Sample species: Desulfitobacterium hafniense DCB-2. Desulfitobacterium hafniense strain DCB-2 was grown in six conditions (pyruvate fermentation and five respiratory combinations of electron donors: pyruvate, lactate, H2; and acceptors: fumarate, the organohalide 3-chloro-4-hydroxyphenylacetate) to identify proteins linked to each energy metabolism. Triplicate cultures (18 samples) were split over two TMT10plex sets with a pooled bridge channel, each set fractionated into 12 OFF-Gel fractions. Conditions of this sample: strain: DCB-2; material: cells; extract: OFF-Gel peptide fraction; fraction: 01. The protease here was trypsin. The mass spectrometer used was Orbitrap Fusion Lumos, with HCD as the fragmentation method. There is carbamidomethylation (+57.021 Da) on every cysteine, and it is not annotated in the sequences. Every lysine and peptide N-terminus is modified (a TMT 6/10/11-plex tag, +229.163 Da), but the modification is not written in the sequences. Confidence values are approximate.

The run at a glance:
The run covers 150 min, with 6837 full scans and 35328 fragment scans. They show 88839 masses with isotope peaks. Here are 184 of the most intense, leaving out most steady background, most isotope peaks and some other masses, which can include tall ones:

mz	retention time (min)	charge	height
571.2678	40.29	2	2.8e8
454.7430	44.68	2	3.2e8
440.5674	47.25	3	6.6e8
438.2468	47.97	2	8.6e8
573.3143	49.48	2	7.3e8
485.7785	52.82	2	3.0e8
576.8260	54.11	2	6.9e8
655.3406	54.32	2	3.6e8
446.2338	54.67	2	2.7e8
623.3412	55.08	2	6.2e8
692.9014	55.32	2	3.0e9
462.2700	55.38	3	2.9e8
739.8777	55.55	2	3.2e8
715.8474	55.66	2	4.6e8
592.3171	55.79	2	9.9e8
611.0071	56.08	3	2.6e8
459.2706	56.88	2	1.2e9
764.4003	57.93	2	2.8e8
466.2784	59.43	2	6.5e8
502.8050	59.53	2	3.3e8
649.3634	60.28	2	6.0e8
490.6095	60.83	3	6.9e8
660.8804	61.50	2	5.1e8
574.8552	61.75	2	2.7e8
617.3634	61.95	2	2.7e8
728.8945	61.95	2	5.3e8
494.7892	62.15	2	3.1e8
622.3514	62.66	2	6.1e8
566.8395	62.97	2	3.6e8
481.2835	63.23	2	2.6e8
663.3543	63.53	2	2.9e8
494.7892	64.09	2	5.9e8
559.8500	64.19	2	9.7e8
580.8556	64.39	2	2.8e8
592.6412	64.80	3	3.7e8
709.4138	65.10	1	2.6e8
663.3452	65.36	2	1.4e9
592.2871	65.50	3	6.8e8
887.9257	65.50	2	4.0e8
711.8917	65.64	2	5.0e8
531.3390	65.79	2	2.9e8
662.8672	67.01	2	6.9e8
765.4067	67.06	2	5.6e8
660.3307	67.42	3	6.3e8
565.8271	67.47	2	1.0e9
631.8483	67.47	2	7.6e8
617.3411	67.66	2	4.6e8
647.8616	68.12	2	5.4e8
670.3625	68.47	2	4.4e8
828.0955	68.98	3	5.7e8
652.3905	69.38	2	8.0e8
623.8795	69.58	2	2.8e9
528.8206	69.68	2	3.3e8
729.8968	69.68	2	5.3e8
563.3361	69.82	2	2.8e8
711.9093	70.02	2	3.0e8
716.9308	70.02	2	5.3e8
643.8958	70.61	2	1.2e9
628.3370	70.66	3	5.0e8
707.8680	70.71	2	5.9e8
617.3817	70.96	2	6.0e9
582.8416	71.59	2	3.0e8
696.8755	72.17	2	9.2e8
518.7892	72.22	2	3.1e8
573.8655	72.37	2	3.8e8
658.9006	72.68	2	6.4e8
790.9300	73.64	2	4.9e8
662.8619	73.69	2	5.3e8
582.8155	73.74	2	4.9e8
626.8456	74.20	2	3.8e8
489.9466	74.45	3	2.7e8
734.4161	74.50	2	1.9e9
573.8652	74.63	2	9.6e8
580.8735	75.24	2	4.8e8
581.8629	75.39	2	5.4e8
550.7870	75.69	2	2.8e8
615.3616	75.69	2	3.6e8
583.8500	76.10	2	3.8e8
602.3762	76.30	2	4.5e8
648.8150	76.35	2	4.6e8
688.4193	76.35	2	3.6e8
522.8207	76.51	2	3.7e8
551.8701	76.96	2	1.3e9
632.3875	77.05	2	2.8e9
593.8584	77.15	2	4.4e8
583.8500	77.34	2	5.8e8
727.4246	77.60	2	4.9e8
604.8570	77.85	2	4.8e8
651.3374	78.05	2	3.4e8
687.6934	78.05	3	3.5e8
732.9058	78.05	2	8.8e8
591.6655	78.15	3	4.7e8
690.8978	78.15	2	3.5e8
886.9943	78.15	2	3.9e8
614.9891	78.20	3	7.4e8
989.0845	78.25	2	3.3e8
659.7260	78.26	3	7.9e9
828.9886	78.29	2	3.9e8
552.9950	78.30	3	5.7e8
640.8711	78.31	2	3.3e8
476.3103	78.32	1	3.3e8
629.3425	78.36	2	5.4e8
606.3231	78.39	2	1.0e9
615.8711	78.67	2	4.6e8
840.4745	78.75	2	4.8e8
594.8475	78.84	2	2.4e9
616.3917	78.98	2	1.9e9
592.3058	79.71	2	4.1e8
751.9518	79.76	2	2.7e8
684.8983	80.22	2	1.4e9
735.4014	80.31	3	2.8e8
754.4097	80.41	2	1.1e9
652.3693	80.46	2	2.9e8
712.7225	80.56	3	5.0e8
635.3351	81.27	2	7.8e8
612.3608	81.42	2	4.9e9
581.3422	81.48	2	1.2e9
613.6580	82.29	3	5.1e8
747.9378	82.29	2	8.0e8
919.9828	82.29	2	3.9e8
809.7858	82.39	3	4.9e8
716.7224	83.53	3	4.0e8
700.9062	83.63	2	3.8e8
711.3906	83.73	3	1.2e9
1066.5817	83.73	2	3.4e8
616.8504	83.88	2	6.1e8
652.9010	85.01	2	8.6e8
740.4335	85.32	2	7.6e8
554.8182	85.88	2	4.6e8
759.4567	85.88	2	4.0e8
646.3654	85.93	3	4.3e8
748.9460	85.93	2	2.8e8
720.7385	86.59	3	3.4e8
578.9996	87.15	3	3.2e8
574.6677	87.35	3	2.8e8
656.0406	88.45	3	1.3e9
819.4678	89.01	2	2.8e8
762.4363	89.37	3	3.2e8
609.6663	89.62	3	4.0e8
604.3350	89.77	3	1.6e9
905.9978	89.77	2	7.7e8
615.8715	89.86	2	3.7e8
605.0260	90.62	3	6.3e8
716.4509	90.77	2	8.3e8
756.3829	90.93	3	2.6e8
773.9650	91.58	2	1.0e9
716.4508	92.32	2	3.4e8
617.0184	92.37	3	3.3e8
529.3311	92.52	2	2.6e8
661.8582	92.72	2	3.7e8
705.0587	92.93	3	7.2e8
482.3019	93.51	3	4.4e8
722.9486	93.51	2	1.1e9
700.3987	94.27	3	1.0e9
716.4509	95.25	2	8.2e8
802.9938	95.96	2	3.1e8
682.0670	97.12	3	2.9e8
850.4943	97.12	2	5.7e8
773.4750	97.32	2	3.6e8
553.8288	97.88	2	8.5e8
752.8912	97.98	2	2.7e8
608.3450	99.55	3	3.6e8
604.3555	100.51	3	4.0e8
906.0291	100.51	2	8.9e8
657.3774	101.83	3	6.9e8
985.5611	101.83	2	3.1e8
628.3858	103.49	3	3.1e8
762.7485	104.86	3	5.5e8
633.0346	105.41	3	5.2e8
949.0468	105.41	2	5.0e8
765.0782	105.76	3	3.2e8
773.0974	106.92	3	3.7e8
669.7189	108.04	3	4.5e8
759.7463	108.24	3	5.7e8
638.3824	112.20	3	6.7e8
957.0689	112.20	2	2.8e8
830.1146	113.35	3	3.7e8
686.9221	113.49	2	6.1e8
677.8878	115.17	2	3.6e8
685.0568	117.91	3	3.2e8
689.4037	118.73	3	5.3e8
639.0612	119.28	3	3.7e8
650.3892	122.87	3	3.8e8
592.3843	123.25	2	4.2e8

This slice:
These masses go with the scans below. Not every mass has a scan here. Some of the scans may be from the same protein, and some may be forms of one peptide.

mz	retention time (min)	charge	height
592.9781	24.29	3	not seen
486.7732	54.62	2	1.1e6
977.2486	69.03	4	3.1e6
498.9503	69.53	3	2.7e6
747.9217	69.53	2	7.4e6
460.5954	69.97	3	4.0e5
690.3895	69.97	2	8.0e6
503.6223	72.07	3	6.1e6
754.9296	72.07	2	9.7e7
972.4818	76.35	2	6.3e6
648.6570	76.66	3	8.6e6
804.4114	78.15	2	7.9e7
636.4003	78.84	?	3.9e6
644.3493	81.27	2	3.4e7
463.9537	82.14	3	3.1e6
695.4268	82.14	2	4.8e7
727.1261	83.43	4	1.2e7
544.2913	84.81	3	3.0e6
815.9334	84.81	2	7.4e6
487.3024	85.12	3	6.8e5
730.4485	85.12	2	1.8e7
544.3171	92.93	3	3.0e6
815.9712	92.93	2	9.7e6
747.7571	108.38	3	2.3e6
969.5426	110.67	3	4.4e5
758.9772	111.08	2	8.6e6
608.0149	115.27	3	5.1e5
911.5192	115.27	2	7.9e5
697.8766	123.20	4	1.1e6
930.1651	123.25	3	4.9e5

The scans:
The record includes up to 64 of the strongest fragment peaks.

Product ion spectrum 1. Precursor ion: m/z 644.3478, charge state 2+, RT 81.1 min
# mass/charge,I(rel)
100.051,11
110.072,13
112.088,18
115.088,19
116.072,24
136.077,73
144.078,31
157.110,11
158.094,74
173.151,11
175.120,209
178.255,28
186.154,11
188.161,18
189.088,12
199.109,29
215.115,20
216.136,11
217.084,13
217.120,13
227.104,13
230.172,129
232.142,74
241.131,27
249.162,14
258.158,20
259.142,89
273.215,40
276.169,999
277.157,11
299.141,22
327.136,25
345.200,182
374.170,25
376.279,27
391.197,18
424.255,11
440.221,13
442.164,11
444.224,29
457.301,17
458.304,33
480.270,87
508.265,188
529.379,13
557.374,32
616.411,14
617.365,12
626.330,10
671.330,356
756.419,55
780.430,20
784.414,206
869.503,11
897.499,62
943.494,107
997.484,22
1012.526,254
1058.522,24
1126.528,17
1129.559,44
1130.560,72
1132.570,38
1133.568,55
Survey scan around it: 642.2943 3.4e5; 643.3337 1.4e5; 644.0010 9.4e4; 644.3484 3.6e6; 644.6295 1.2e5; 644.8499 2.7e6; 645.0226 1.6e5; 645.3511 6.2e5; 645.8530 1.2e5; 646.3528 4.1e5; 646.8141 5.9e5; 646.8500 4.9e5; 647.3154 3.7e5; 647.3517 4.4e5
Fragment assignments: 175.120 is y1, 276.169 is y2, 391.197 is y3, 617.365 is y5, 780.430 is y6, 943.494 is y7, 345.200 is b1, 508.265 is b2, 671.330 is b3, 784.414 is b4, 897.499 is b5, 1012.526 is b6, 157.110 is y1-H2O, 158.094 is y1-NH3, 258.158 is y2-H2O, 259.142 is y2-NH3, 374.170 is y3-NH3, 480.270 is a2, 756.419 is a4, 869.503 is a5, 189.088 is int DT-CO, 217.084 is int DT, 249.162 is int YI-CO, 277.157 is int YI, 299.141 is int YY-CO, 327.136 is int YY, 440.221 is int YYI, 112.088 is imm R-NH3, 136.077 is imm Y, 230.172 is intact tag
Plausible peptides:
#1 DYYIIDTR, 0.99

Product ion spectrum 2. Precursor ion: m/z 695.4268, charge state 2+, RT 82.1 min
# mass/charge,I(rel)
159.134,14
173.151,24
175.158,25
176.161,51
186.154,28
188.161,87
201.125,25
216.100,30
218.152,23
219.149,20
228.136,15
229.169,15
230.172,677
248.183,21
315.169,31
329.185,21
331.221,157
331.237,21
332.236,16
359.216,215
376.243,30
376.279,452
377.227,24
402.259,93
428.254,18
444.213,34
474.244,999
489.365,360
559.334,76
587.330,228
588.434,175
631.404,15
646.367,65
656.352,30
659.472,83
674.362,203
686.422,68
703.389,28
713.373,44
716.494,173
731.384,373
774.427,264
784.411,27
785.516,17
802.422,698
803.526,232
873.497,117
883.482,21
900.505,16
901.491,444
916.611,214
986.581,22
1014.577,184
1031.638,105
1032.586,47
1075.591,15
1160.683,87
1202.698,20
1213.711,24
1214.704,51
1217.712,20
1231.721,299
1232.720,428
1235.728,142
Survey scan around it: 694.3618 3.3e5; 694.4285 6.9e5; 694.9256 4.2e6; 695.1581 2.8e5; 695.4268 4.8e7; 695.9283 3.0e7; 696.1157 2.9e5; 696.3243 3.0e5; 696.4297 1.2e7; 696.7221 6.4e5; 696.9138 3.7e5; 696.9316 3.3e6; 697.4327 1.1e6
Fragment assignments: 376.279 is y1, 489.365 is y2, 588.434 is y3, 659.472 is y4, 716.494 is y5, 803.526 is y6, 916.611 is y7, 1031.638 is y8, 359.216 is b1, 474.244 is b2, 587.330 is b3, 674.362 is b4, 731.384 is b5, 802.422 is b6, 901.491 is b7, 1014.577 is b8, 785.516 is y6-H2O, 656.352 is b4-H2O, 713.373 is b5-H2O, 784.411 is b6-H2O, 883.482 is b7-H2O, 331.221 is a1, 559.334 is a3, 646.367 is a4, 703.389 is a5, 774.427 is a6, 873.497 is a7, 986.581 is a8, 686.422 is precursor-H2O^2, 201.125 is int LS, 216.100 is int SGA, 228.136 is int GAV, 315.169 is int SGAV, 329.185 is int LSGA, 230.172 is intact tag
Plausible peptides:
#1 EDLSGAVLK, 0.99

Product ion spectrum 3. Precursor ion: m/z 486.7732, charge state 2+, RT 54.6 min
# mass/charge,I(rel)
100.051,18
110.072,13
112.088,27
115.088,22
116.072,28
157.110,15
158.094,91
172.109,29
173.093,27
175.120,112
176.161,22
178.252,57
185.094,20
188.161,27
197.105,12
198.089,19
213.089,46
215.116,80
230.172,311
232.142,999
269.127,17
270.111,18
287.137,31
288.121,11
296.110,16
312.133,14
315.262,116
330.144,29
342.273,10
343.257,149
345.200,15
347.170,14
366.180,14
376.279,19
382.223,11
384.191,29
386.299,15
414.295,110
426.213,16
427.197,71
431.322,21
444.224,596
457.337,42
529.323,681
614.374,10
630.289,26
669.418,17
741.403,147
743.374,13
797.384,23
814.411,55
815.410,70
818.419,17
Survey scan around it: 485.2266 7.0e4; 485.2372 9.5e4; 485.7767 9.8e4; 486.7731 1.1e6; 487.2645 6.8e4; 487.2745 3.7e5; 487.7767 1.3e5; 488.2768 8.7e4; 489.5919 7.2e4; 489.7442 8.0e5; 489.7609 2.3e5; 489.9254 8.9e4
Fragment assignments: 175.120 is y1, 232.142 is y2, 347.170 is y3, 444.224 is y4, 630.289 is y6, 343.257 is b1, 414.295 is b2, 529.323 is b3, 741.403 is b5, 157.110 is y1-H2O, 158.094 is y1-NH3, 215.116 is y2-NH3, 330.144 is y3-NH3, 426.213 is y4-H2O, 427.197 is y4-NH3, 315.262 is a1, 386.299 is a2, 185.094 is int DP-CO, 213.089 is int DP, 270.111 is int PDG, 112.088 is imm R-NH3, 230.172 is intact tag
Plausible peptides:
#1 IADPDGR, 0.99

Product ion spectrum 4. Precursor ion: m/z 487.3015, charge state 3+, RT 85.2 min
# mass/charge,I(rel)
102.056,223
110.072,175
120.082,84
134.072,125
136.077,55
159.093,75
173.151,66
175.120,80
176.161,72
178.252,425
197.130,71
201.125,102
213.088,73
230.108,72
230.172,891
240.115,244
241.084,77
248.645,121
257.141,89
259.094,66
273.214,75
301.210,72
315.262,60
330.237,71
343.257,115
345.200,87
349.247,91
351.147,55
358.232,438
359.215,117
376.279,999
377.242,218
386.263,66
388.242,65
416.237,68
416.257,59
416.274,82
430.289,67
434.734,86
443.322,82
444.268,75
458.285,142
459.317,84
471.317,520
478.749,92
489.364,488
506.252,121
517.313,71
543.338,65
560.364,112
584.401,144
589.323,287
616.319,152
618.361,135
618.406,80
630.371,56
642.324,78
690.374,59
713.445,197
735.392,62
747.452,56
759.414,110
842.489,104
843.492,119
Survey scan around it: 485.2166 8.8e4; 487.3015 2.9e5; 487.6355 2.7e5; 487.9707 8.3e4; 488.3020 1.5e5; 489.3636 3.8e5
Fragment assignments: 376.279 is y1, 489.364 is y2, 618.406 is y3, 747.452 is y4, 358.232 is b1, 471.317 is b2, 584.401 is b3, 713.445 is b4, 842.489 is b5, 330.237 is a1, 443.322 is a2, 102.056 is imm E, 230.172 is intact tag
Plausible peptides:
#1 QIIEEELK, 0.99

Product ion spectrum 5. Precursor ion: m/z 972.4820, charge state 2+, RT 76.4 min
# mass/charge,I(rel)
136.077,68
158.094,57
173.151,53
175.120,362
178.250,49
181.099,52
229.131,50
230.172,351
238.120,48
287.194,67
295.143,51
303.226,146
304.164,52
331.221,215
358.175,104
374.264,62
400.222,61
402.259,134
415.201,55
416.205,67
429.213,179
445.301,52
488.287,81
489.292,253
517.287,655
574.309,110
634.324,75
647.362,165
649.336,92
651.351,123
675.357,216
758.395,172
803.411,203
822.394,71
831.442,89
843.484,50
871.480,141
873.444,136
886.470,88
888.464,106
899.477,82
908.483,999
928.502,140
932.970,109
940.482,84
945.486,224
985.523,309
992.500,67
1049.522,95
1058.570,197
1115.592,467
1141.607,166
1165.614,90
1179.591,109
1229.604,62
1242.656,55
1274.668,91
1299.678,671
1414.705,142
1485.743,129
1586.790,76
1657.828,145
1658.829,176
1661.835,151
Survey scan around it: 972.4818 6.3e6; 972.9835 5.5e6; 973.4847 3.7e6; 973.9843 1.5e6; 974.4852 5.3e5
Fragment assignments: 175.120 is y1, 304.164 is y2, 488.287 is y4, 651.351 is y5, 331.221 is b1, 402.259 is b2, 517.287 is b3, 574.309 is b4, 675.357 is b5, 822.394 is b6, 992.500 is b8, 1049.522 is b9, 158.094 is y1-NH3, 400.222 is y3-NH3, 634.324 is y5-NH3, 831.442 is y7-CH4SO, 888.464 is y8-CH4SO, 945.486 is y9-CH4SO, 1058.570 is y10-CH4SO, 758.395 is b6-CH4SO, 871.480 is b7-CH4SO, 928.502 is b8-CH4SO, 985.523 is b9-CH4SO, 303.226 is a1, 374.264 is a2, 489.292 is a3, 647.362 is a5, 940.482 is precursor-CH4SO^2, 136.077 is imm Y, 230.172 is intact tag
Plausible peptides:
#1 TADGTM(+15.99)LGGPM(+15.99)YALER, 0.99

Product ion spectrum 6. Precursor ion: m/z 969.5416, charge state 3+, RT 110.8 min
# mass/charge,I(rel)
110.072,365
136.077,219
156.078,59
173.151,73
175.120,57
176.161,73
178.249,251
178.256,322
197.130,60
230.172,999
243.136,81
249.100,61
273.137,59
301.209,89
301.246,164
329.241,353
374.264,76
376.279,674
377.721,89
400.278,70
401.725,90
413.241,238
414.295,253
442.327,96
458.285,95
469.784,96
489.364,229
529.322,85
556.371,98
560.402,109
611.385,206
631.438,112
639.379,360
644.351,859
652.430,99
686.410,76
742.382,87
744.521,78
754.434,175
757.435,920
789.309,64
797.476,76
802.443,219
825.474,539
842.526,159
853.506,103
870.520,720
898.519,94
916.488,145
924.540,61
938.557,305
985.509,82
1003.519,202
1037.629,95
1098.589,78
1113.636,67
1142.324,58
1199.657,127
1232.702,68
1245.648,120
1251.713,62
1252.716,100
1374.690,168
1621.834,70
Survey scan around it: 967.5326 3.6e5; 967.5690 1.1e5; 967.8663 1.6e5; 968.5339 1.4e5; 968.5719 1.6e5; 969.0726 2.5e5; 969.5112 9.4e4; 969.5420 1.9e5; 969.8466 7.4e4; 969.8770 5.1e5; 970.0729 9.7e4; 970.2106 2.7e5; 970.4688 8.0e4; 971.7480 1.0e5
Fragment assignments: 376.279 is y1, 489.364 is y2, 652.430 is y3, 853.506 is y5, 924.540 is y6, 1199.657 is y9, 301.209 is b1, 414.295 is b2, 754.434 is b5, 825.474 is b6, 938.557 is b7, 1037.629 is b8, 797.476 is a6, 136.077 is imm Y, 230.172 is intact tag
Plausible peptides:
#1 ALPENAIVATDIGNVSSTANSYLK, 0.99

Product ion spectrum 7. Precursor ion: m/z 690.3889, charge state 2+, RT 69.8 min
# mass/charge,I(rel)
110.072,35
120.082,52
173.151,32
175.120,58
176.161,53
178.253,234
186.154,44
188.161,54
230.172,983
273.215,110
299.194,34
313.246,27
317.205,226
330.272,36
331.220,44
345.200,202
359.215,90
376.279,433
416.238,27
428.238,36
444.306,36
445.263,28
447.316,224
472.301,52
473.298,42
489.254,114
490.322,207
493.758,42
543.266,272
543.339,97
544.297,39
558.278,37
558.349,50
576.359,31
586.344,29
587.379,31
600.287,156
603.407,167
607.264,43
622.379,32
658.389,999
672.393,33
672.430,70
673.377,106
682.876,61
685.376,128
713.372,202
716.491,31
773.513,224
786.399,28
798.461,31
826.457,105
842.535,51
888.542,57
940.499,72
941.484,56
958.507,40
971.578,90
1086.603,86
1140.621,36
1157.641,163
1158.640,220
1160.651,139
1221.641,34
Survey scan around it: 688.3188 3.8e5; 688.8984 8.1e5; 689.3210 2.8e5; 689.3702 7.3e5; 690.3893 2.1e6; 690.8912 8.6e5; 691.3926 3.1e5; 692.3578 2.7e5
Fragment assignments: 376.279 is y1, 490.322 is y2, 603.407 is y3, 716.491 is y4, 773.513 is y5, 888.542 is y6, 345.200 is b1, 607.264 is b3, 473.298 is y2-NH3, 971.578 is y7-CH4SO, 428.238 is b2-CH4SO, 543.266 is b3-CH4SO, 600.287 is b4-CH4SO, 713.372 is b5-CH4SO, 826.457 is b6-CH4SO, 940.499 is b7-CH4SO, 317.205 is a1, 658.389 is precursor-CH4SO^2, 230.172 is intact tag
Plausible peptides:
#1 DM(+15.99)DGIINK, 0.98

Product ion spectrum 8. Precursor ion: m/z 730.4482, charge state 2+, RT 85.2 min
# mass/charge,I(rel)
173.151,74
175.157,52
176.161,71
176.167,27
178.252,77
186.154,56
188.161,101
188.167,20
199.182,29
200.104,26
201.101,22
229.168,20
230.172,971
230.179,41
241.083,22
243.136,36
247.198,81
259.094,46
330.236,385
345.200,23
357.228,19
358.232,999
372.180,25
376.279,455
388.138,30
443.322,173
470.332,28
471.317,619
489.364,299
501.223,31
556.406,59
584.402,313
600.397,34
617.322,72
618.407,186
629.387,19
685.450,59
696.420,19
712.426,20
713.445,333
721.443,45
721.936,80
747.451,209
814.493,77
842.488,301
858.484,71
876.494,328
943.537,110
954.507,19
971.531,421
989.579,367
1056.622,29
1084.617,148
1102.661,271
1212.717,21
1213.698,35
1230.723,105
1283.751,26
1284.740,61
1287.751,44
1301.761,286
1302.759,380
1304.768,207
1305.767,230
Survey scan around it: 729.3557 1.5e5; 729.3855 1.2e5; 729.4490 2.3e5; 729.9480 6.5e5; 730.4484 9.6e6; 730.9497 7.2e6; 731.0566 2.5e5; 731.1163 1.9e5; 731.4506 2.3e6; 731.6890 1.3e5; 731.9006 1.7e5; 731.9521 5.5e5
The same neutral mass as scan 4, in a different charge state and at about the same time. Shared peaks include that scan's b2, b3, b4, b5, y1, y2, y3 and y4.
Fragment assignments: 376.279 is y1, 489.364 is y2, 618.407 is y3, 747.451 is y4, 876.494 is y5, 989.579 is y6, 1102.661 is y7, 358.232 is b1, 471.317 is b2, 584.402 is b3, 713.445 is b4, 842.488 is b5, 971.531 is b6, 1084.617 is b7, 600.397 is y3-H2O, 858.484 is y5-H2O, 696.420 is b4-NH3, 954.507 is b6-NH3, 330.236 is a1, 443.322 is a2, 556.406 is a3, 685.450 is a4, 814.493 is a5, 943.537 is a6, 1056.622 is a7, 721.443 is precursor-H2O^2, 721.936 is precursor-NH3^2, 241.083 is int EE-H2O, 243.136 is int IE, 259.094 is int EE, 372.180 is int IEE, 388.138 is int EEE, 501.223 is int IEEE, 230.172 is intact tag
Plausible peptides:
#1 QIIEEELK, 0.99

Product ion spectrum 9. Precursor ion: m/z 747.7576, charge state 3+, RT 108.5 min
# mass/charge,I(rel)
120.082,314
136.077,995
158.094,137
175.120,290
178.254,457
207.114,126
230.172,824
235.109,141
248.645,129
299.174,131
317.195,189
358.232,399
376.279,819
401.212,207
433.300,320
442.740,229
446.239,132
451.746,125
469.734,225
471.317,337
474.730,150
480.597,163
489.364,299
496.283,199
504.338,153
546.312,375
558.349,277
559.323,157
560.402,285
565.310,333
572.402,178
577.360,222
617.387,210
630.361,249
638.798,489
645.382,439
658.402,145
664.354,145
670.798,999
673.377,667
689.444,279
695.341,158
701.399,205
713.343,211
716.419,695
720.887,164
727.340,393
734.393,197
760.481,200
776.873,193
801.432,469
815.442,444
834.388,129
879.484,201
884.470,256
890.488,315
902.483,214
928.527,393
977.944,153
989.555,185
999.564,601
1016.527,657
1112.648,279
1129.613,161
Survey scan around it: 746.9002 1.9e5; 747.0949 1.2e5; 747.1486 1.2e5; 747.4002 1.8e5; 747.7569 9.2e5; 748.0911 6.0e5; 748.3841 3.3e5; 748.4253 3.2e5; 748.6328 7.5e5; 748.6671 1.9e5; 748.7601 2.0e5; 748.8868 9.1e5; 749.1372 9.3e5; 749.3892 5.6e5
Fragment assignments: 175.120 is y1, 317.195 is y3, 446.239 is y4, 559.323 is y5, 630.361 is y6, 701.399 is y7, 815.442 is y8, 928.527 is y9, 999.564 is y10, 1112.648 is y11, 358.232 is b1, 471.317 is b2, 558.349 is b3, 673.377 is b4, 801.432 is b5, 902.483 is b6, 1016.527 is b7, 1129.613 is b8, 158.094 is y1-NH3, 884.470 is b6-H2O, 645.382 is a4, 299.174 is int ALN, 230.172 is intact tag
Plausible peptides:
#1 QISDQTNLLALNAAIEAAR, 0.99

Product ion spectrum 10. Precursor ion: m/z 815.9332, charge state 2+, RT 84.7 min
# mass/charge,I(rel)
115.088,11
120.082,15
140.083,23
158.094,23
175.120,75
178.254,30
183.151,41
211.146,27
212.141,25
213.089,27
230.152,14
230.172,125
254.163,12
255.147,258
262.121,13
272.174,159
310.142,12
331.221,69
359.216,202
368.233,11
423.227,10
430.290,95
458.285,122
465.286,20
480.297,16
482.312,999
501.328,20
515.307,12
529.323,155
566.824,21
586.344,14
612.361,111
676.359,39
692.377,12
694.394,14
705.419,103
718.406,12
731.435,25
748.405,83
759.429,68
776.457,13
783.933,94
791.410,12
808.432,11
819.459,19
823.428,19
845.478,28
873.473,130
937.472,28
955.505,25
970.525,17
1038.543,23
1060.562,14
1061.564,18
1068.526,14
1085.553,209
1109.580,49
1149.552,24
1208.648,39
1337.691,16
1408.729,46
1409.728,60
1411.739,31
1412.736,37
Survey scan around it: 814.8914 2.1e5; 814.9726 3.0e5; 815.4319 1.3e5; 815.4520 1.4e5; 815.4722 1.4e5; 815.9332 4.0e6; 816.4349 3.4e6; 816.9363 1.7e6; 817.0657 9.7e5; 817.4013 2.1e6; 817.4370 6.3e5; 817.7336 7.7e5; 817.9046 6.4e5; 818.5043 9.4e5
Fragment assignments: 175.120 is y1, 272.174 is y2, 482.312 is y4, 694.394 is y6, 808.432 is y7, 955.505 is y8, 359.216 is b1, 458.285 is b2, 529.323 is b3, 676.359 is b4, 823.428 is b5, 937.472 is b6, 1149.552 is b8, 158.094 is y1-NH3, 254.163 is y2-H2O, 255.147 is y2-NH3, 368.233 is y3-NH3, 465.286 is y4-NH3, 791.410 is y7-NH3, 1038.543 is y9-CH4SO, 1109.580 is y10-CH4SO, 1208.648 is y11-CH4SO, 612.361 is b4-CH4SO, 759.429 is b5-CH4SO, 873.473 is b6-CH4SO, 970.525 is b7-CH4SO, 1085.553 is b8-CH4SO, 331.221 is a1, 430.290 is a2, 501.328 is a3, 783.933 is precursor-CH4SO^2, 183.151 is int PI-CO, 211.146 is int PI, 213.089 is int PD, 262.121 is int FN, 310.142 is int PDP, 423.227 is int PDPI, 120.082 is imm F, 230.172 is intact tag
Plausible peptides:
#1 EVAM(+15.99)FNPDPIPR, 0.99

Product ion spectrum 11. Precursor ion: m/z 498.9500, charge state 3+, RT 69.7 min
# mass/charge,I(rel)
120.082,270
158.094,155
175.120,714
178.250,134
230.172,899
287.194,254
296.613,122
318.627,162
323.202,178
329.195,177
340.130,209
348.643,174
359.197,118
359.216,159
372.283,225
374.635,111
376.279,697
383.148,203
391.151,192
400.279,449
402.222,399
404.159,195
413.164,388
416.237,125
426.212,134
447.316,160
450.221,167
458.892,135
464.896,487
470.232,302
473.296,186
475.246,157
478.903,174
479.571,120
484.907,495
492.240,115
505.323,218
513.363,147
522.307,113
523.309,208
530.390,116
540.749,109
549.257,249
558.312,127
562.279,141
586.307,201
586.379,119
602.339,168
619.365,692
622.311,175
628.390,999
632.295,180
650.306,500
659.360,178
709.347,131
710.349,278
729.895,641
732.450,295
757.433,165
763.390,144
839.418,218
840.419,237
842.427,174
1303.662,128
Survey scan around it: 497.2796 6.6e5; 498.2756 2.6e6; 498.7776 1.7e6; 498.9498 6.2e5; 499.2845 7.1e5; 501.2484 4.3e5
Fragment assignments: 376.279 is y1, 505.323 is y2, 619.365 is y3, 732.450 is y4, 287.194 is b1, 402.222 is b2, 549.257 is b3, 650.306 is b4, 763.390 is b5, 602.339 is y3-NH3, 586.307 is b4-CH4SO, 632.295 is b4-H2O, 622.311 is a4, 230.172 is intact tag
Plausible peptides:
#1 GDM(+15.99)TIINEK, 0.99

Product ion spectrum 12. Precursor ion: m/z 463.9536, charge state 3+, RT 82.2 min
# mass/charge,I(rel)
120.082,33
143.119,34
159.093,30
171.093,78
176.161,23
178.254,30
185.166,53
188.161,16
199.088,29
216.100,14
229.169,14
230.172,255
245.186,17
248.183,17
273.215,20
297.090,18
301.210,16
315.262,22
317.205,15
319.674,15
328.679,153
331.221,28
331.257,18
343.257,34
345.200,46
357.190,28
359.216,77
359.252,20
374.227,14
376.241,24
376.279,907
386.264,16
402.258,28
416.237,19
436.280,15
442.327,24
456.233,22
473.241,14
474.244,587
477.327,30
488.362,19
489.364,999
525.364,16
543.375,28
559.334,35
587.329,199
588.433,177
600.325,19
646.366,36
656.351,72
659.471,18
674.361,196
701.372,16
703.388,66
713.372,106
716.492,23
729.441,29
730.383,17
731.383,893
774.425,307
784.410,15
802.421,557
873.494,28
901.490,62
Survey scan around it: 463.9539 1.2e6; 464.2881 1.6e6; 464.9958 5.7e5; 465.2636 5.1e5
Same neutral mass as scan 2, at another charge and at about the same time. The peaks in common include scan 2's b5, b6, b7, y1, y2, y3, y4 and y5.
Fragment assignments: 376.279 is y1, 489.364 is y2, 245.186 is y2^2, 588.433 is y3, 659.471 is y4, 716.492 is y5, 359.216 is b1, 474.244 is b2, 587.329 is b3, 674.361 is b4, 731.383 is b5, 802.421 is b6, 901.490 is b7, 359.252 is y1-NH3, 456.233 is b2-H2O, 656.351 is b4-H2O, 713.372 is b5-H2O, 784.410 is b6-H2O, 331.221 is a1, 559.334 is a3, 646.366 is a4, 703.388 is a5, 774.425 is a6, 873.494 is a7, 216.100 is int SGA, 230.172 is intact tag
Plausible peptides:
#1 EDLSGAVLK, 0.99

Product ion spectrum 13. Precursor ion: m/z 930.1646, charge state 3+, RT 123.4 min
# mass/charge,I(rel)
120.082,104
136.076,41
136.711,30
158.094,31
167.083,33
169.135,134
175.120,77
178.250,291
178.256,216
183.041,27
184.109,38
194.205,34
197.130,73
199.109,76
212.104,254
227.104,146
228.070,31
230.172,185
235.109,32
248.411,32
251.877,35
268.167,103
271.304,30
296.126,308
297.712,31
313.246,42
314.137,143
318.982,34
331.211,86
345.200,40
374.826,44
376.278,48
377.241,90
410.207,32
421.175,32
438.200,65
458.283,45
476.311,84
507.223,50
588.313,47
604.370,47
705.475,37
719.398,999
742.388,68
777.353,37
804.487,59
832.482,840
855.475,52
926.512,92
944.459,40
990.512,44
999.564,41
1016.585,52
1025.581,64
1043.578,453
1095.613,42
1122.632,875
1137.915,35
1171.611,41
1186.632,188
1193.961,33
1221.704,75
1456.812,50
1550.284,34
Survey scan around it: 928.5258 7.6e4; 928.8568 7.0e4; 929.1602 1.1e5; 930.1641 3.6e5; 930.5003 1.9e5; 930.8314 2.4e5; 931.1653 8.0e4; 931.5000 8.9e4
Fragment assignments: 175.120 is y1, 331.211 is y3, 588.313 is y6, 990.512 is y10, 1186.632 is y12, 377.241 is b1, 476.311 is b2, 604.370 is b4, 719.398 is b5, 832.482 is b6, 1043.578 is b8, 158.094 is y1-NH3, 742.388 is y8-CH4SO, 855.475 is y9-CH4SO, 926.512 is y10-CH4SO, 1025.581 is y11-CH4SO, 1221.704 is y13-CH4SO, 1122.632 is b9-H2O, 804.487 is a6, 169.135 is int VP-CO, 184.109 is int PN-CO, 197.130 is int VP, 199.109 is int PE-CO, 212.104 is int PN, 227.104 is int PE, 235.109 is int SF, 268.167 is int PVA, 296.126 is int PES-H2O, 314.137 is int PES, 438.200 is int PNPE, 120.082 is imm F, 230.172 is intact tag
Plausible peptides:
#1 FVGADIPNPESFVPVAIAM(+15.99)GAEGVR, 0.90

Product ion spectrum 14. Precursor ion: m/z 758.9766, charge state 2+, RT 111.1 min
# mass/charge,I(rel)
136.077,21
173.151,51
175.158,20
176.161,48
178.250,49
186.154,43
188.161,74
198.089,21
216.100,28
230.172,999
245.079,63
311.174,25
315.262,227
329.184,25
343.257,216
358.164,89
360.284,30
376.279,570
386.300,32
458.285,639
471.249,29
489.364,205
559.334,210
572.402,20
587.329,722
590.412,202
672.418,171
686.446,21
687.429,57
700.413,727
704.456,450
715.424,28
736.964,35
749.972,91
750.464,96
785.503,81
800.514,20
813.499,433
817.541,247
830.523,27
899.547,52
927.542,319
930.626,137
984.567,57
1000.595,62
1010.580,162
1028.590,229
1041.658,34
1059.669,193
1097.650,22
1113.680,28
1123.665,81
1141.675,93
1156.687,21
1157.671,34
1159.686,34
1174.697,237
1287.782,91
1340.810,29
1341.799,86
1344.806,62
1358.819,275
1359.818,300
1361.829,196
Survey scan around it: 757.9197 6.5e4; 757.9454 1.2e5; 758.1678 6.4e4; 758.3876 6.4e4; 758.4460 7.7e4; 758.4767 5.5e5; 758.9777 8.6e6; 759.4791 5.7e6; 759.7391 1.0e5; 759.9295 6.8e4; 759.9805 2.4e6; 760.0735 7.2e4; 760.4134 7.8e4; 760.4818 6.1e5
Fragment assignments: 376.279 is y1, 489.364 is y2, 590.412 is y3, 704.456 is y4, 817.541 is y5, 930.626 is y6, 1059.669 is y7, 1174.697 is y8, 343.257 is b1, 458.285 is b2, 587.329 is b3, 700.413 is b4, 813.499 is b5, 927.542 is b6, 1028.590 is b7, 1141.675 is b8, 572.402 is y3-H2O, 686.446 is y4-H2O, 687.429 is y4-NH3, 800.514 is y5-NH3, 1041.658 is y7-H2O, 1156.687 is y8-H2O, 1157.671 is y8-NH3, 1010.580 is b7-H2O, 1123.665 is b8-H2O, 315.262 is a1, 559.334 is a3, 672.418 is a4, 785.503 is a5, 899.547 is a6, 1000.595 is a7, 1113.680 is a8, 749.972 is precursor-H2O^2, 750.464 is precursor-NH3^2, 198.089 is int NT-H2O, 216.100 is int NT, 245.079 is int DE, 311.174 is int INT-H2O, 329.184 is int INT, 358.164 is int DEL, 471.249 is int DELI, 230.172 is intact tag
Plausible peptides:
#1 IDELINTIK, 0.99

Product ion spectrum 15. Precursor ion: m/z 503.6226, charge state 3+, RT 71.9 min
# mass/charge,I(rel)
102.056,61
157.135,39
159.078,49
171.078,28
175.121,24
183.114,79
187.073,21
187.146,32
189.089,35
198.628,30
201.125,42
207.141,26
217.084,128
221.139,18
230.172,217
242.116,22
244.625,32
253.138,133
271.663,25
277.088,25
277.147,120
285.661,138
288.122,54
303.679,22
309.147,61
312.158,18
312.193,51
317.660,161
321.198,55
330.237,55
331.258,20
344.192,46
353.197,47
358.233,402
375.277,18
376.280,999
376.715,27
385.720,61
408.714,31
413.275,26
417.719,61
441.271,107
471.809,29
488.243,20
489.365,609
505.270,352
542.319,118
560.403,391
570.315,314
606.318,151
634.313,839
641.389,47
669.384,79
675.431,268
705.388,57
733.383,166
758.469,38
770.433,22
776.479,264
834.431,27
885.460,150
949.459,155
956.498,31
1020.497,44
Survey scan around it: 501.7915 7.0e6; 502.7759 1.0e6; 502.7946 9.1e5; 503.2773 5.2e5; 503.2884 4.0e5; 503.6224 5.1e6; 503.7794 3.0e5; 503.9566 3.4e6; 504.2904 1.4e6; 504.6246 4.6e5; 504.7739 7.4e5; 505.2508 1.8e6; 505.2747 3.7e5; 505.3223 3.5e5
Fragment assignments: 376.280 is y1, 489.365 is y2, 560.403 is y3, 675.431 is y4, 776.479 is y5, 358.233 is b1, 505.270 is b2, 634.313 is b3, 733.383 is b4, 834.431 is b5, 949.459 is b6, 1020.497 is b7, 758.469 is y5-H2O, 441.271 is b2-CH4SO, 488.243 is b2-NH3, 570.315 is b3-CH4SO, 669.384 is b4-CH4SO, 770.433 is b5-CH4SO, 885.460 is b6-CH4SO, 956.498 is b7-CH4SO, 330.237 is a1, 606.318 is a3, 705.388 is a4, 159.078 is int DA-CO, 183.114 is int VT-H2O, 187.073 is int DA, 189.089 is int TD-CO, 201.125 is int VT, 217.084 is int TD, 277.088 is int M(+15.99)E, 288.122 is int TDA, 102.056 is imm E, 230.172 is intact tag
Plausible peptides:
#1 QM(+15.99)EVTDALK, 0.99

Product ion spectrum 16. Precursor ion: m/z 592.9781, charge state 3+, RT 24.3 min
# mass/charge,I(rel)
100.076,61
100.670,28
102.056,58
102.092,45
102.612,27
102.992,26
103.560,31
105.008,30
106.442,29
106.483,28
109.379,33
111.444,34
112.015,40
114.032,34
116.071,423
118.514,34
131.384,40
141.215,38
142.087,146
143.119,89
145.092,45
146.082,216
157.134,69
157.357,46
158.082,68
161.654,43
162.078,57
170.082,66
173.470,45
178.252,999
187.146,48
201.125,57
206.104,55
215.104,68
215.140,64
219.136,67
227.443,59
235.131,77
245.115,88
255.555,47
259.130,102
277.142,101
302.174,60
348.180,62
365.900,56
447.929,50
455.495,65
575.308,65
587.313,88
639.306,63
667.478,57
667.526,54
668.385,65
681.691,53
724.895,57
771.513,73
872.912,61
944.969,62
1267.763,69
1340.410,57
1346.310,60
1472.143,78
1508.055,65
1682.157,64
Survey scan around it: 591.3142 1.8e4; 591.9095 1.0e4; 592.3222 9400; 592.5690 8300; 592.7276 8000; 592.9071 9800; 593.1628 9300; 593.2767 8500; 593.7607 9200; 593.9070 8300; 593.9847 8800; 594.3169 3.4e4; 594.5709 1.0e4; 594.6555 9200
Fragment assignments: -
Plausible peptides: unidentified

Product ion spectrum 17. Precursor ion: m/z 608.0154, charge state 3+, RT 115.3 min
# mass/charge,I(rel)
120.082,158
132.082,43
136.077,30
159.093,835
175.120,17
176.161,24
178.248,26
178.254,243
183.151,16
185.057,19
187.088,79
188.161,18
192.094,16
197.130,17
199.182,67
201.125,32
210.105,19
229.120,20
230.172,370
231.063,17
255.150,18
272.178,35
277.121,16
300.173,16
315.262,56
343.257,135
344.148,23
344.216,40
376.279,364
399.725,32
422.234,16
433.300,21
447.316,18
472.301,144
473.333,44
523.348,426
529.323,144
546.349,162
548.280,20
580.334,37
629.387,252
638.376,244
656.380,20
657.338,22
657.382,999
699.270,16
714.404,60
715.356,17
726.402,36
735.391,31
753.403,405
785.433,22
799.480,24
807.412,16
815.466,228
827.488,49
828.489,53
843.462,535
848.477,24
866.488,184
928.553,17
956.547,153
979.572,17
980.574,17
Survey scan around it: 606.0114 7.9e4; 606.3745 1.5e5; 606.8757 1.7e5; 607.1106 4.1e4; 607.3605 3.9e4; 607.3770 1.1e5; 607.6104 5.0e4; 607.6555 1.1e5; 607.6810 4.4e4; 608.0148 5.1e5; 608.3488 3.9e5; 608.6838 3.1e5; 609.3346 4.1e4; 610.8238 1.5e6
Fragment assignments: 376.279 is y1, 523.348 is y2, 638.376 is y3, 753.403 is y4, 866.488 is y5, 979.572 is y6, 343.257 is b1, 472.301 is b2, 529.323 is b3, 657.382 is b4, 843.462 is b5, 956.547 is b6, 735.391 is y4-H2O, 848.477 is y5-H2O, 315.262 is a1, 629.387 is a4, 815.466 is a5, 928.553 is a6, 201.125 is int ID-CO, 229.120 is int ID, 231.063 is int DD, 272.178 is int WL-CO, 300.173 is int WL, 344.148 is int IDD, 120.082 is imm F, 159.093 is imm W, 230.172 is intact tag, 980.574 is y6 isotope
Plausible peptides:
#1 IEGQWLIDDFK, 0.99

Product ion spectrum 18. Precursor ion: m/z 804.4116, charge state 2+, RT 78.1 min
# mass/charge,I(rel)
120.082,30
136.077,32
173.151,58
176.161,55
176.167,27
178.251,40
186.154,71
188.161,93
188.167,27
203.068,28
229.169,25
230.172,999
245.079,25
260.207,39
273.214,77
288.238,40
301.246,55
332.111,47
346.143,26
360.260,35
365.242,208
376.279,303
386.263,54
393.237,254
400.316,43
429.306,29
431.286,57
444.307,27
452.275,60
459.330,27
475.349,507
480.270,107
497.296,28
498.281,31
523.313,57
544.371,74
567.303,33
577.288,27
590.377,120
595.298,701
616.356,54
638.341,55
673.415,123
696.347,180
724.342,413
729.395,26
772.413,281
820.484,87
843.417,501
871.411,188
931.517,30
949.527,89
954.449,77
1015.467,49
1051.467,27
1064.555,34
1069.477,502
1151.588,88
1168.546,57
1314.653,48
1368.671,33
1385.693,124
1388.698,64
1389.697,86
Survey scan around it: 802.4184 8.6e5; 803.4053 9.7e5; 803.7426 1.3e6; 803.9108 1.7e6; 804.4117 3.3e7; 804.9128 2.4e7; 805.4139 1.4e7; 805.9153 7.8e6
Fragment assignments: 376.279 is y1, 475.349 is y2, 590.377 is y3, 393.237 is b1, 480.270 is b2, 595.298 is b3, 724.342 is b4, 871.411 is b5, 673.415 is y4-CH4SO, 820.484 is y5-CH4SO, 949.527 is y6-CH4SO, 1064.555 is y7-CH4SO, 1151.588 is y8-CH4SO, 577.288 is b3-H2O, 954.449 is b6-CH4SO, 1069.477 is b7-CH4SO, 1168.546 is b8-CH4SO, 365.242 is a1, 452.275 is a2, 567.303 is a3, 696.347 is a4, 843.417 is a5, 772.413 is precursor-CH4SO^2, 332.111 is int SDE, 120.082 is imm F, 136.077 is imm Y, 230.172 is intact tag
Plausible peptides:
#1 YSDEFM(+15.99)DVK, 0.99

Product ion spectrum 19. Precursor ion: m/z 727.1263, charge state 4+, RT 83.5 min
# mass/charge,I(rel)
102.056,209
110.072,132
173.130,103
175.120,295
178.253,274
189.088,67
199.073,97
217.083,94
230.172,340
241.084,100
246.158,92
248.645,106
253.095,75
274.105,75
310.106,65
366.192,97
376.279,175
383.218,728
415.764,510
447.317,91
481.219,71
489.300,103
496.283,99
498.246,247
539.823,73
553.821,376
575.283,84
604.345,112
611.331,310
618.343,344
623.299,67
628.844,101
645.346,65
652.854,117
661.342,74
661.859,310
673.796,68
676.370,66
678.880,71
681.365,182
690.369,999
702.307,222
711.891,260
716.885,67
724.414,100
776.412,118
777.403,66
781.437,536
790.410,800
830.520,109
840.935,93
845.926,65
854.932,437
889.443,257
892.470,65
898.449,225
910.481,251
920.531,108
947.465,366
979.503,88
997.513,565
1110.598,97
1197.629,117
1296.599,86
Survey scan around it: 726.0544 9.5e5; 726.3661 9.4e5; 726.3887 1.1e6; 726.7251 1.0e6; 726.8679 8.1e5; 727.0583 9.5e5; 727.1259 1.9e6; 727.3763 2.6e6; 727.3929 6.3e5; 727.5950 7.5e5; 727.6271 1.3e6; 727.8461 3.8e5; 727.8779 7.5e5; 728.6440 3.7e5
Fragment assignments: 175.120 is y1, 246.158 is y2, 383.218 is y3, 498.246 is y4, 611.331 is y5, 724.414 is y6, 781.437 is y7, 910.481 is y8, 997.513 is y9, 1110.598 is y10, 1197.629 is y11, 830.520 is b3, 415.764 is b3^2, 489.300 is b4^2, 553.821 is b5^2, 618.343 is b6^2, 661.859 is b7^2, 690.369 is b8^2, 790.410 is b10^2, 854.932 is b11^2, 898.449 is b12^2, 366.192 is y3-NH3, 481.219 is y4-NH3, 892.470 is y8-H2O, 979.503 is y9-H2O, 652.854 is b7-H2O^2, 681.365 is b8-H2O^2, 716.885 is b9-H2O^2, 845.926 is b11-H2O^2, 889.443 is b12-H2O^2, 189.088 is int ES-CO, 199.073 is int ES-H2O, 217.083 is int ES, 253.095 is int DH, 274.105 is int ESG, 102.056 is imm E, 110.072 is imm H, 230.172 is intact tag
Plausible peptides:
#1 KQDFEESGAEESLSEGLIDHAR, 0.99

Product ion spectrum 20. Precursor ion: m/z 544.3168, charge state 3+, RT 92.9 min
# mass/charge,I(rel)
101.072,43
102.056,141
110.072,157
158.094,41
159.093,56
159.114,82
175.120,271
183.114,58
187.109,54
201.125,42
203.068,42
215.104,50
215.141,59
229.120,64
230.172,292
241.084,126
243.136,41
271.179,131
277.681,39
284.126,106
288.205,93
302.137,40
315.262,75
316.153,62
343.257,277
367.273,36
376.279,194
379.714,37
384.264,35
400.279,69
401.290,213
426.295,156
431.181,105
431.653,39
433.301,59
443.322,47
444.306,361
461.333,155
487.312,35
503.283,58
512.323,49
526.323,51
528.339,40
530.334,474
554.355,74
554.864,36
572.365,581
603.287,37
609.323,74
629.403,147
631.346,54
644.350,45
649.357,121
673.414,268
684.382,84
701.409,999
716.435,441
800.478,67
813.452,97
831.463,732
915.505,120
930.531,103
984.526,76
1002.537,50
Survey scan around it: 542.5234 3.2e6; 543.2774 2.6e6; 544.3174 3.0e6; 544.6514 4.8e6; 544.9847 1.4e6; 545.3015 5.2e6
Fragment assignments: 175.120 is y1, 288.205 is y2, 401.290 is y3, 530.334 is y4, 629.403 is y5, 716.435 is y6, 831.463 is y7, 930.531 is y8, 343.257 is b1, 444.306 is b2, 572.365 is b3, 701.409 is b4, 800.478 is b5, 915.505 is b6, 1002.537 is b7, 158.094 is y1-NH3, 271.179 is y2-NH3, 384.264 is y3-NH3, 512.323 is y4-H2O, 813.452 is y7-H2O, 426.295 is b2-H2O, 554.355 is b3-H2O, 684.382 is b4-NH3, 984.526 is b7-H2O, 315.262 is a1, 673.414 is a4, 159.114 is int SV-CO, 187.109 is int SV, 201.125 is int EV-CO, 203.068 is int DS, 215.104 is int VD, 215.141 is int EI-CO, 229.120 is int EV, 243.136 is int EI, 284.126 is int VDS-H2O, 302.137 is int VDS, 316.153 is int SVE, 431.181 is int EVDS, 101.072 is imm Q, 102.056 is imm E, 230.172 is intact tag
Plausible peptides:
#1 LTQEVDSVEIIR, 0.99

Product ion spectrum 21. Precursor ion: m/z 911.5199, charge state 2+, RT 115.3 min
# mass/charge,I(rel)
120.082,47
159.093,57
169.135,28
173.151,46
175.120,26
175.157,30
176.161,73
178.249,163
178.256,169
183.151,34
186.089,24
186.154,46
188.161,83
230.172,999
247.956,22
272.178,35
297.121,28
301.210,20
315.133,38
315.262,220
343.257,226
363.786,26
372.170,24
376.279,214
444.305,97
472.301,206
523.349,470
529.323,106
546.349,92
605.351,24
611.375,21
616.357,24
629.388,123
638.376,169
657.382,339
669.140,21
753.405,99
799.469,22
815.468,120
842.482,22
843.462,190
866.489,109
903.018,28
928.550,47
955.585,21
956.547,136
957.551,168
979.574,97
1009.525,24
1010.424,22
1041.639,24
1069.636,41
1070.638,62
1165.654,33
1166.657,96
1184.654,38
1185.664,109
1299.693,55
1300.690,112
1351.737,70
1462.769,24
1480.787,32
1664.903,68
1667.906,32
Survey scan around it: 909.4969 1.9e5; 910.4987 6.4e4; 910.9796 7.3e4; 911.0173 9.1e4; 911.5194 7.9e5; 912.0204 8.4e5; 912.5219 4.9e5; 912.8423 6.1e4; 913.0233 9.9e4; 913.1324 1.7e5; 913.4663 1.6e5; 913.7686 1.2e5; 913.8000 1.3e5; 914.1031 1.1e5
The same neutral mass as scan 17, in a different charge state and at about the same time. Recurring here: scan 17's b5, b6, y1, y2, y3, y4, y5 and y6.
Fragment assignments: 376.279 is y1, 523.349 is y2, 638.376 is y3, 753.405 is y4, 866.489 is y5, 979.574 is y6, 1165.654 is y7, 343.257 is b1, 472.301 is b2, 529.323 is b3, 657.382 is b4, 843.462 is b5, 956.547 is b6, 1069.636 is b7, 1184.654 is b8, 1299.693 is b9, 1166.657 is b8-H2O, 315.262 is a1, 444.305 is a2, 629.388 is a4, 815.468 is a5, 928.550 is a6, 1041.639 is a7, 186.089 is int GQ, 297.121 is int EGQ-H2O, 315.133 is int EGQ, 372.170 is int GQW, 120.082 is imm F, 159.093 is imm W, 230.172 is intact tag
Plausible peptides:
#1 IEGQWLIDDFK, 0.99

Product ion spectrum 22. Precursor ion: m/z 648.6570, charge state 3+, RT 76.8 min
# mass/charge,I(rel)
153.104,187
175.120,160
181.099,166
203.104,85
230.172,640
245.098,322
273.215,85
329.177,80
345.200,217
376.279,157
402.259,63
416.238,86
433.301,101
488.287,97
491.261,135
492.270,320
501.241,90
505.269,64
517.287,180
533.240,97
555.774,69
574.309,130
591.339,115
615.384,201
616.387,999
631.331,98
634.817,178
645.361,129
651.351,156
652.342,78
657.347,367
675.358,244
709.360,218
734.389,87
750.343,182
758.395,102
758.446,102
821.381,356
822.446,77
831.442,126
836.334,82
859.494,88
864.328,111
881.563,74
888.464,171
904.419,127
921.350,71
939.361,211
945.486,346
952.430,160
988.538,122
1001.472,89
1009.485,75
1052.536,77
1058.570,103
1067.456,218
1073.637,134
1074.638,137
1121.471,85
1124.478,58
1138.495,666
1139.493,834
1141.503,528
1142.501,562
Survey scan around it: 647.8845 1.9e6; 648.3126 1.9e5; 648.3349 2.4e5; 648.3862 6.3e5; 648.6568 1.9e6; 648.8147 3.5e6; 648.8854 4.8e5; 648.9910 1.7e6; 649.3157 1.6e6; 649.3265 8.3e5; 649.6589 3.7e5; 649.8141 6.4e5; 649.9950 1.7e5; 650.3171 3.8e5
The same neutral mass as scan 5, at another charge and at about the same time. The peaks in common include that scan's b2, b3, b4, b5, y1, y4 and y5.
Fragment assignments: 175.120 is y1, 488.287 is y4, 651.351 is y5, 1009.485 is y9, 402.259 is b2, 517.287 is b3, 574.309 is b4, 675.358 is b5, 734.389 is y6-CH4SO, 831.442 is y7-CH4SO, 888.464 is y8-CH4SO, 945.486 is y9-CH4SO, 1058.570 is y10-CH4SO, 657.347 is b5-H2O, 758.395 is b6-CH4SO, 230.172 is intact tag
Plausible peptides:
#1 TADGTM(+15.99)LGGPM(+15.99)YALER, 0.90

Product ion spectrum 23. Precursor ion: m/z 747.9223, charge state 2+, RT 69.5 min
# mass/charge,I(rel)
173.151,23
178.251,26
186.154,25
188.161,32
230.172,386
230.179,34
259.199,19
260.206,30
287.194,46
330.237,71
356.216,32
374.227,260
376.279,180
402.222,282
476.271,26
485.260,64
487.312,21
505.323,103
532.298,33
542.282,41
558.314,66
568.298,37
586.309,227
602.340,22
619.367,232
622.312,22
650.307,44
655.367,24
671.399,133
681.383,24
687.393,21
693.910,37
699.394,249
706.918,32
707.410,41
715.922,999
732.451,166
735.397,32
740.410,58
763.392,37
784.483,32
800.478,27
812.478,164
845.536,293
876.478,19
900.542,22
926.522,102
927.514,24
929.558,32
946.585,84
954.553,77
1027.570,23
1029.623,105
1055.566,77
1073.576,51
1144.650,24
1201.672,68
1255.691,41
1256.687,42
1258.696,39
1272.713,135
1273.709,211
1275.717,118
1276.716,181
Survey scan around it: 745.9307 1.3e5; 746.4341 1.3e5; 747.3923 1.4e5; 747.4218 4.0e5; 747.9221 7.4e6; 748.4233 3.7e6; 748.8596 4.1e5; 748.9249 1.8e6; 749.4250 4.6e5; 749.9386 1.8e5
Same neutral mass as scan 11, at another charge and at about the same time. Shared peaks include that scan's b1, b2, b4, b5, y1, y2, y3 and y4.
Fragment assignments: 376.279 is y1, 505.323 is y2, 619.367 is y3, 732.451 is y4, 845.536 is y5, 946.585 is y6, 287.194 is b1, 402.222 is b2, 650.307 is b4, 763.392 is b5, 876.478 is b6, 487.312 is y2-H2O, 602.340 is y3-NH3, 929.558 is y6-NH3, 1029.623 is y7-CH4SO, 1144.650 is y8-CH4SO, 485.260 is b3-CH4SO, 586.309 is b4-CH4SO, 699.394 is b5-CH4SO, 812.478 is b6-CH4SO, 926.522 is b7-CH4SO, 1055.566 is b8-CH4SO, 259.199 is a1, 374.227 is a2, 622.312 is a4, 735.397 is a5, 715.922 is precursor-CH4SO^2, 230.172 is intact tag
Plausible peptides:
#1 GDM(+15.99)TIINEK, 0.99

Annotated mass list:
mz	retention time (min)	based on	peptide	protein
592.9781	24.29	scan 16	unknown	-
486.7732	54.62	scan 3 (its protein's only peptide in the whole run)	IADPDGR	Putative cell wall binding repeat 2-containing protein (B8FPV4) (rests on one peptide)
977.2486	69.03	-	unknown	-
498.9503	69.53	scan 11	GDM(+15.99)TIINEK	Rhodanese domain protein (B8G167)
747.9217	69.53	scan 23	GDM(+15.99)TIINEK	Rhodanese domain protein (B8G167)
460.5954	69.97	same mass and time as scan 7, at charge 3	DM(+15.99)DGIINK	Methyl-accepting chemotaxis sensory transducer (B8FZV8)
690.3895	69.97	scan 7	DM(+15.99)DGIINK	Methyl-accepting chemotaxis sensory transducer (B8FZV8)
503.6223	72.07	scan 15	QM(+15.99)EVTDALK	hpf
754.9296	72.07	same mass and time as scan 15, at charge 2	QM(+15.99)EVTDALK	hpf
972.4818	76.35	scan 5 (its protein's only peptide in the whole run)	TADGTM(+15.99)LGGPM(+15.99)YALER	Amino acid carrier protein (B8G0E2) (rests on one peptide)
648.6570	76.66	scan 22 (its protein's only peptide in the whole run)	TADGTM(+15.99)LGGPM(+15.99)YALER	Amino acid carrier protein (B8G0E2) (rests on one peptide)
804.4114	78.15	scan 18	YSDEFM(+15.99)DVK	hpf
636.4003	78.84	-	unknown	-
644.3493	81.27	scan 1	DYYIIDTR	Rhodanese domain protein (B8G167)
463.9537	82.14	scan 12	EDLSGAVLK	Molybdenum cofactor synthesis domain protein (B8FNT4)
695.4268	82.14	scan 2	EDLSGAVLK	Molybdenum cofactor synthesis domain protein (B8FNT4)
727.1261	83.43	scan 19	KQDFEESGAEESLSEGLIDHAR	Phosphoesterase RecJ domain protein (B8FR04)
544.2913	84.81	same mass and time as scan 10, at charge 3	EVAM(+15.99)FNPDPIPR	Phosphoesterase RecJ domain protein (B8FR04)
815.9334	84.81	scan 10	EVAM(+15.99)FNPDPIPR	Phosphoesterase RecJ domain protein (B8FR04)
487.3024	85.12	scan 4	QIIEEELK	Phosphoesterase RecJ domain protein (B8FR04)
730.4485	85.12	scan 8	QIIEEELK	Phosphoesterase RecJ domain protein (B8FR04)
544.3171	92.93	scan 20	LTQEVDSVEIIR	Prokaryotic membrane lipoprotein lipid attachment site profile (B8G0U2)
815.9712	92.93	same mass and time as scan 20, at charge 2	LTQEVDSVEIIR	Prokaryotic membrane lipoprotein lipid attachment site profile (B8G0U2)
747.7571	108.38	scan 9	QISDQTNLLALNAAIEAAR	Methyl-accepting chemotaxis sensory transducer (B8FZV8)
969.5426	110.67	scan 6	ALPENAIVATDIGNVSSTANSYLK	Sulfoacetaldehyde acetyltransferase (B8FXN4)
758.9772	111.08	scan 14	IDELINTIK	Methyl-accepting chemotaxis sensory transducer (B8FZV8)
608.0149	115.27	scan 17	IEGQWLIDDFK	Prokaryotic membrane lipoprotein lipid attachment site profile (B8G0U2)
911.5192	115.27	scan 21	IEGQWLIDDFK	Prokaryotic membrane lipoprotein lipid attachment site profile (B8G0U2)
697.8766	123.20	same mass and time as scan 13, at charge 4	FVGADIPNPESFVPVAIAM(+15.99)GAEGVR	Sulfoacetaldehyde acetyltransferase (B8FXN4)
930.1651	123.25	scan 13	FVGADIPNPESFVPVAIAM(+15.99)GAEGVR	Sulfoacetaldehyde acetyltransferase (B8FXN4)

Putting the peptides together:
- Scans 1, 11 and 23: 2 peptides of Rhodanese domain protein (Dhaf_1225, B8G167). These scans cover residues 104-112 and 190-197 of its 284 residues.
- Scans 4, 8, 10 and 19: 3 peptides of Phosphoesterase RecJ domain protein (Dhaf_3674, B8FR04). These scans cover residues 48-59, 229-250 and 314-321 of its 326 residues.
- Scans 6 and 13: 2 peptides of Sulfoacetaldehyde acetyltransferase (Dhaf_4634, B8FXN4). These scans cover residues 386-409 and 495-519 of its 581 residues.
- Scans 7, 9 and 14: 3 peptides of Methyl-accepting chemotaxis sensory transducer (Dhaf_1122, B8FZV8). These scans cover residues 268-295 and 351-358 of its 396 residues.
- Scans 15 and 18: 2 peptides of Ribosome hibernation promoting factor (hpf, B8FYZ1). These scans cover residues 9-17 and 30-38 of its 175 residues.
- Scans 17, 20 and 21: 2 peptides of Prokaryotic membrane lipoprotein lipid attachment site profile (Dhaf_0293, B8G0U2). These scans cover residues 88-99 and 138-148 of its 153 residues.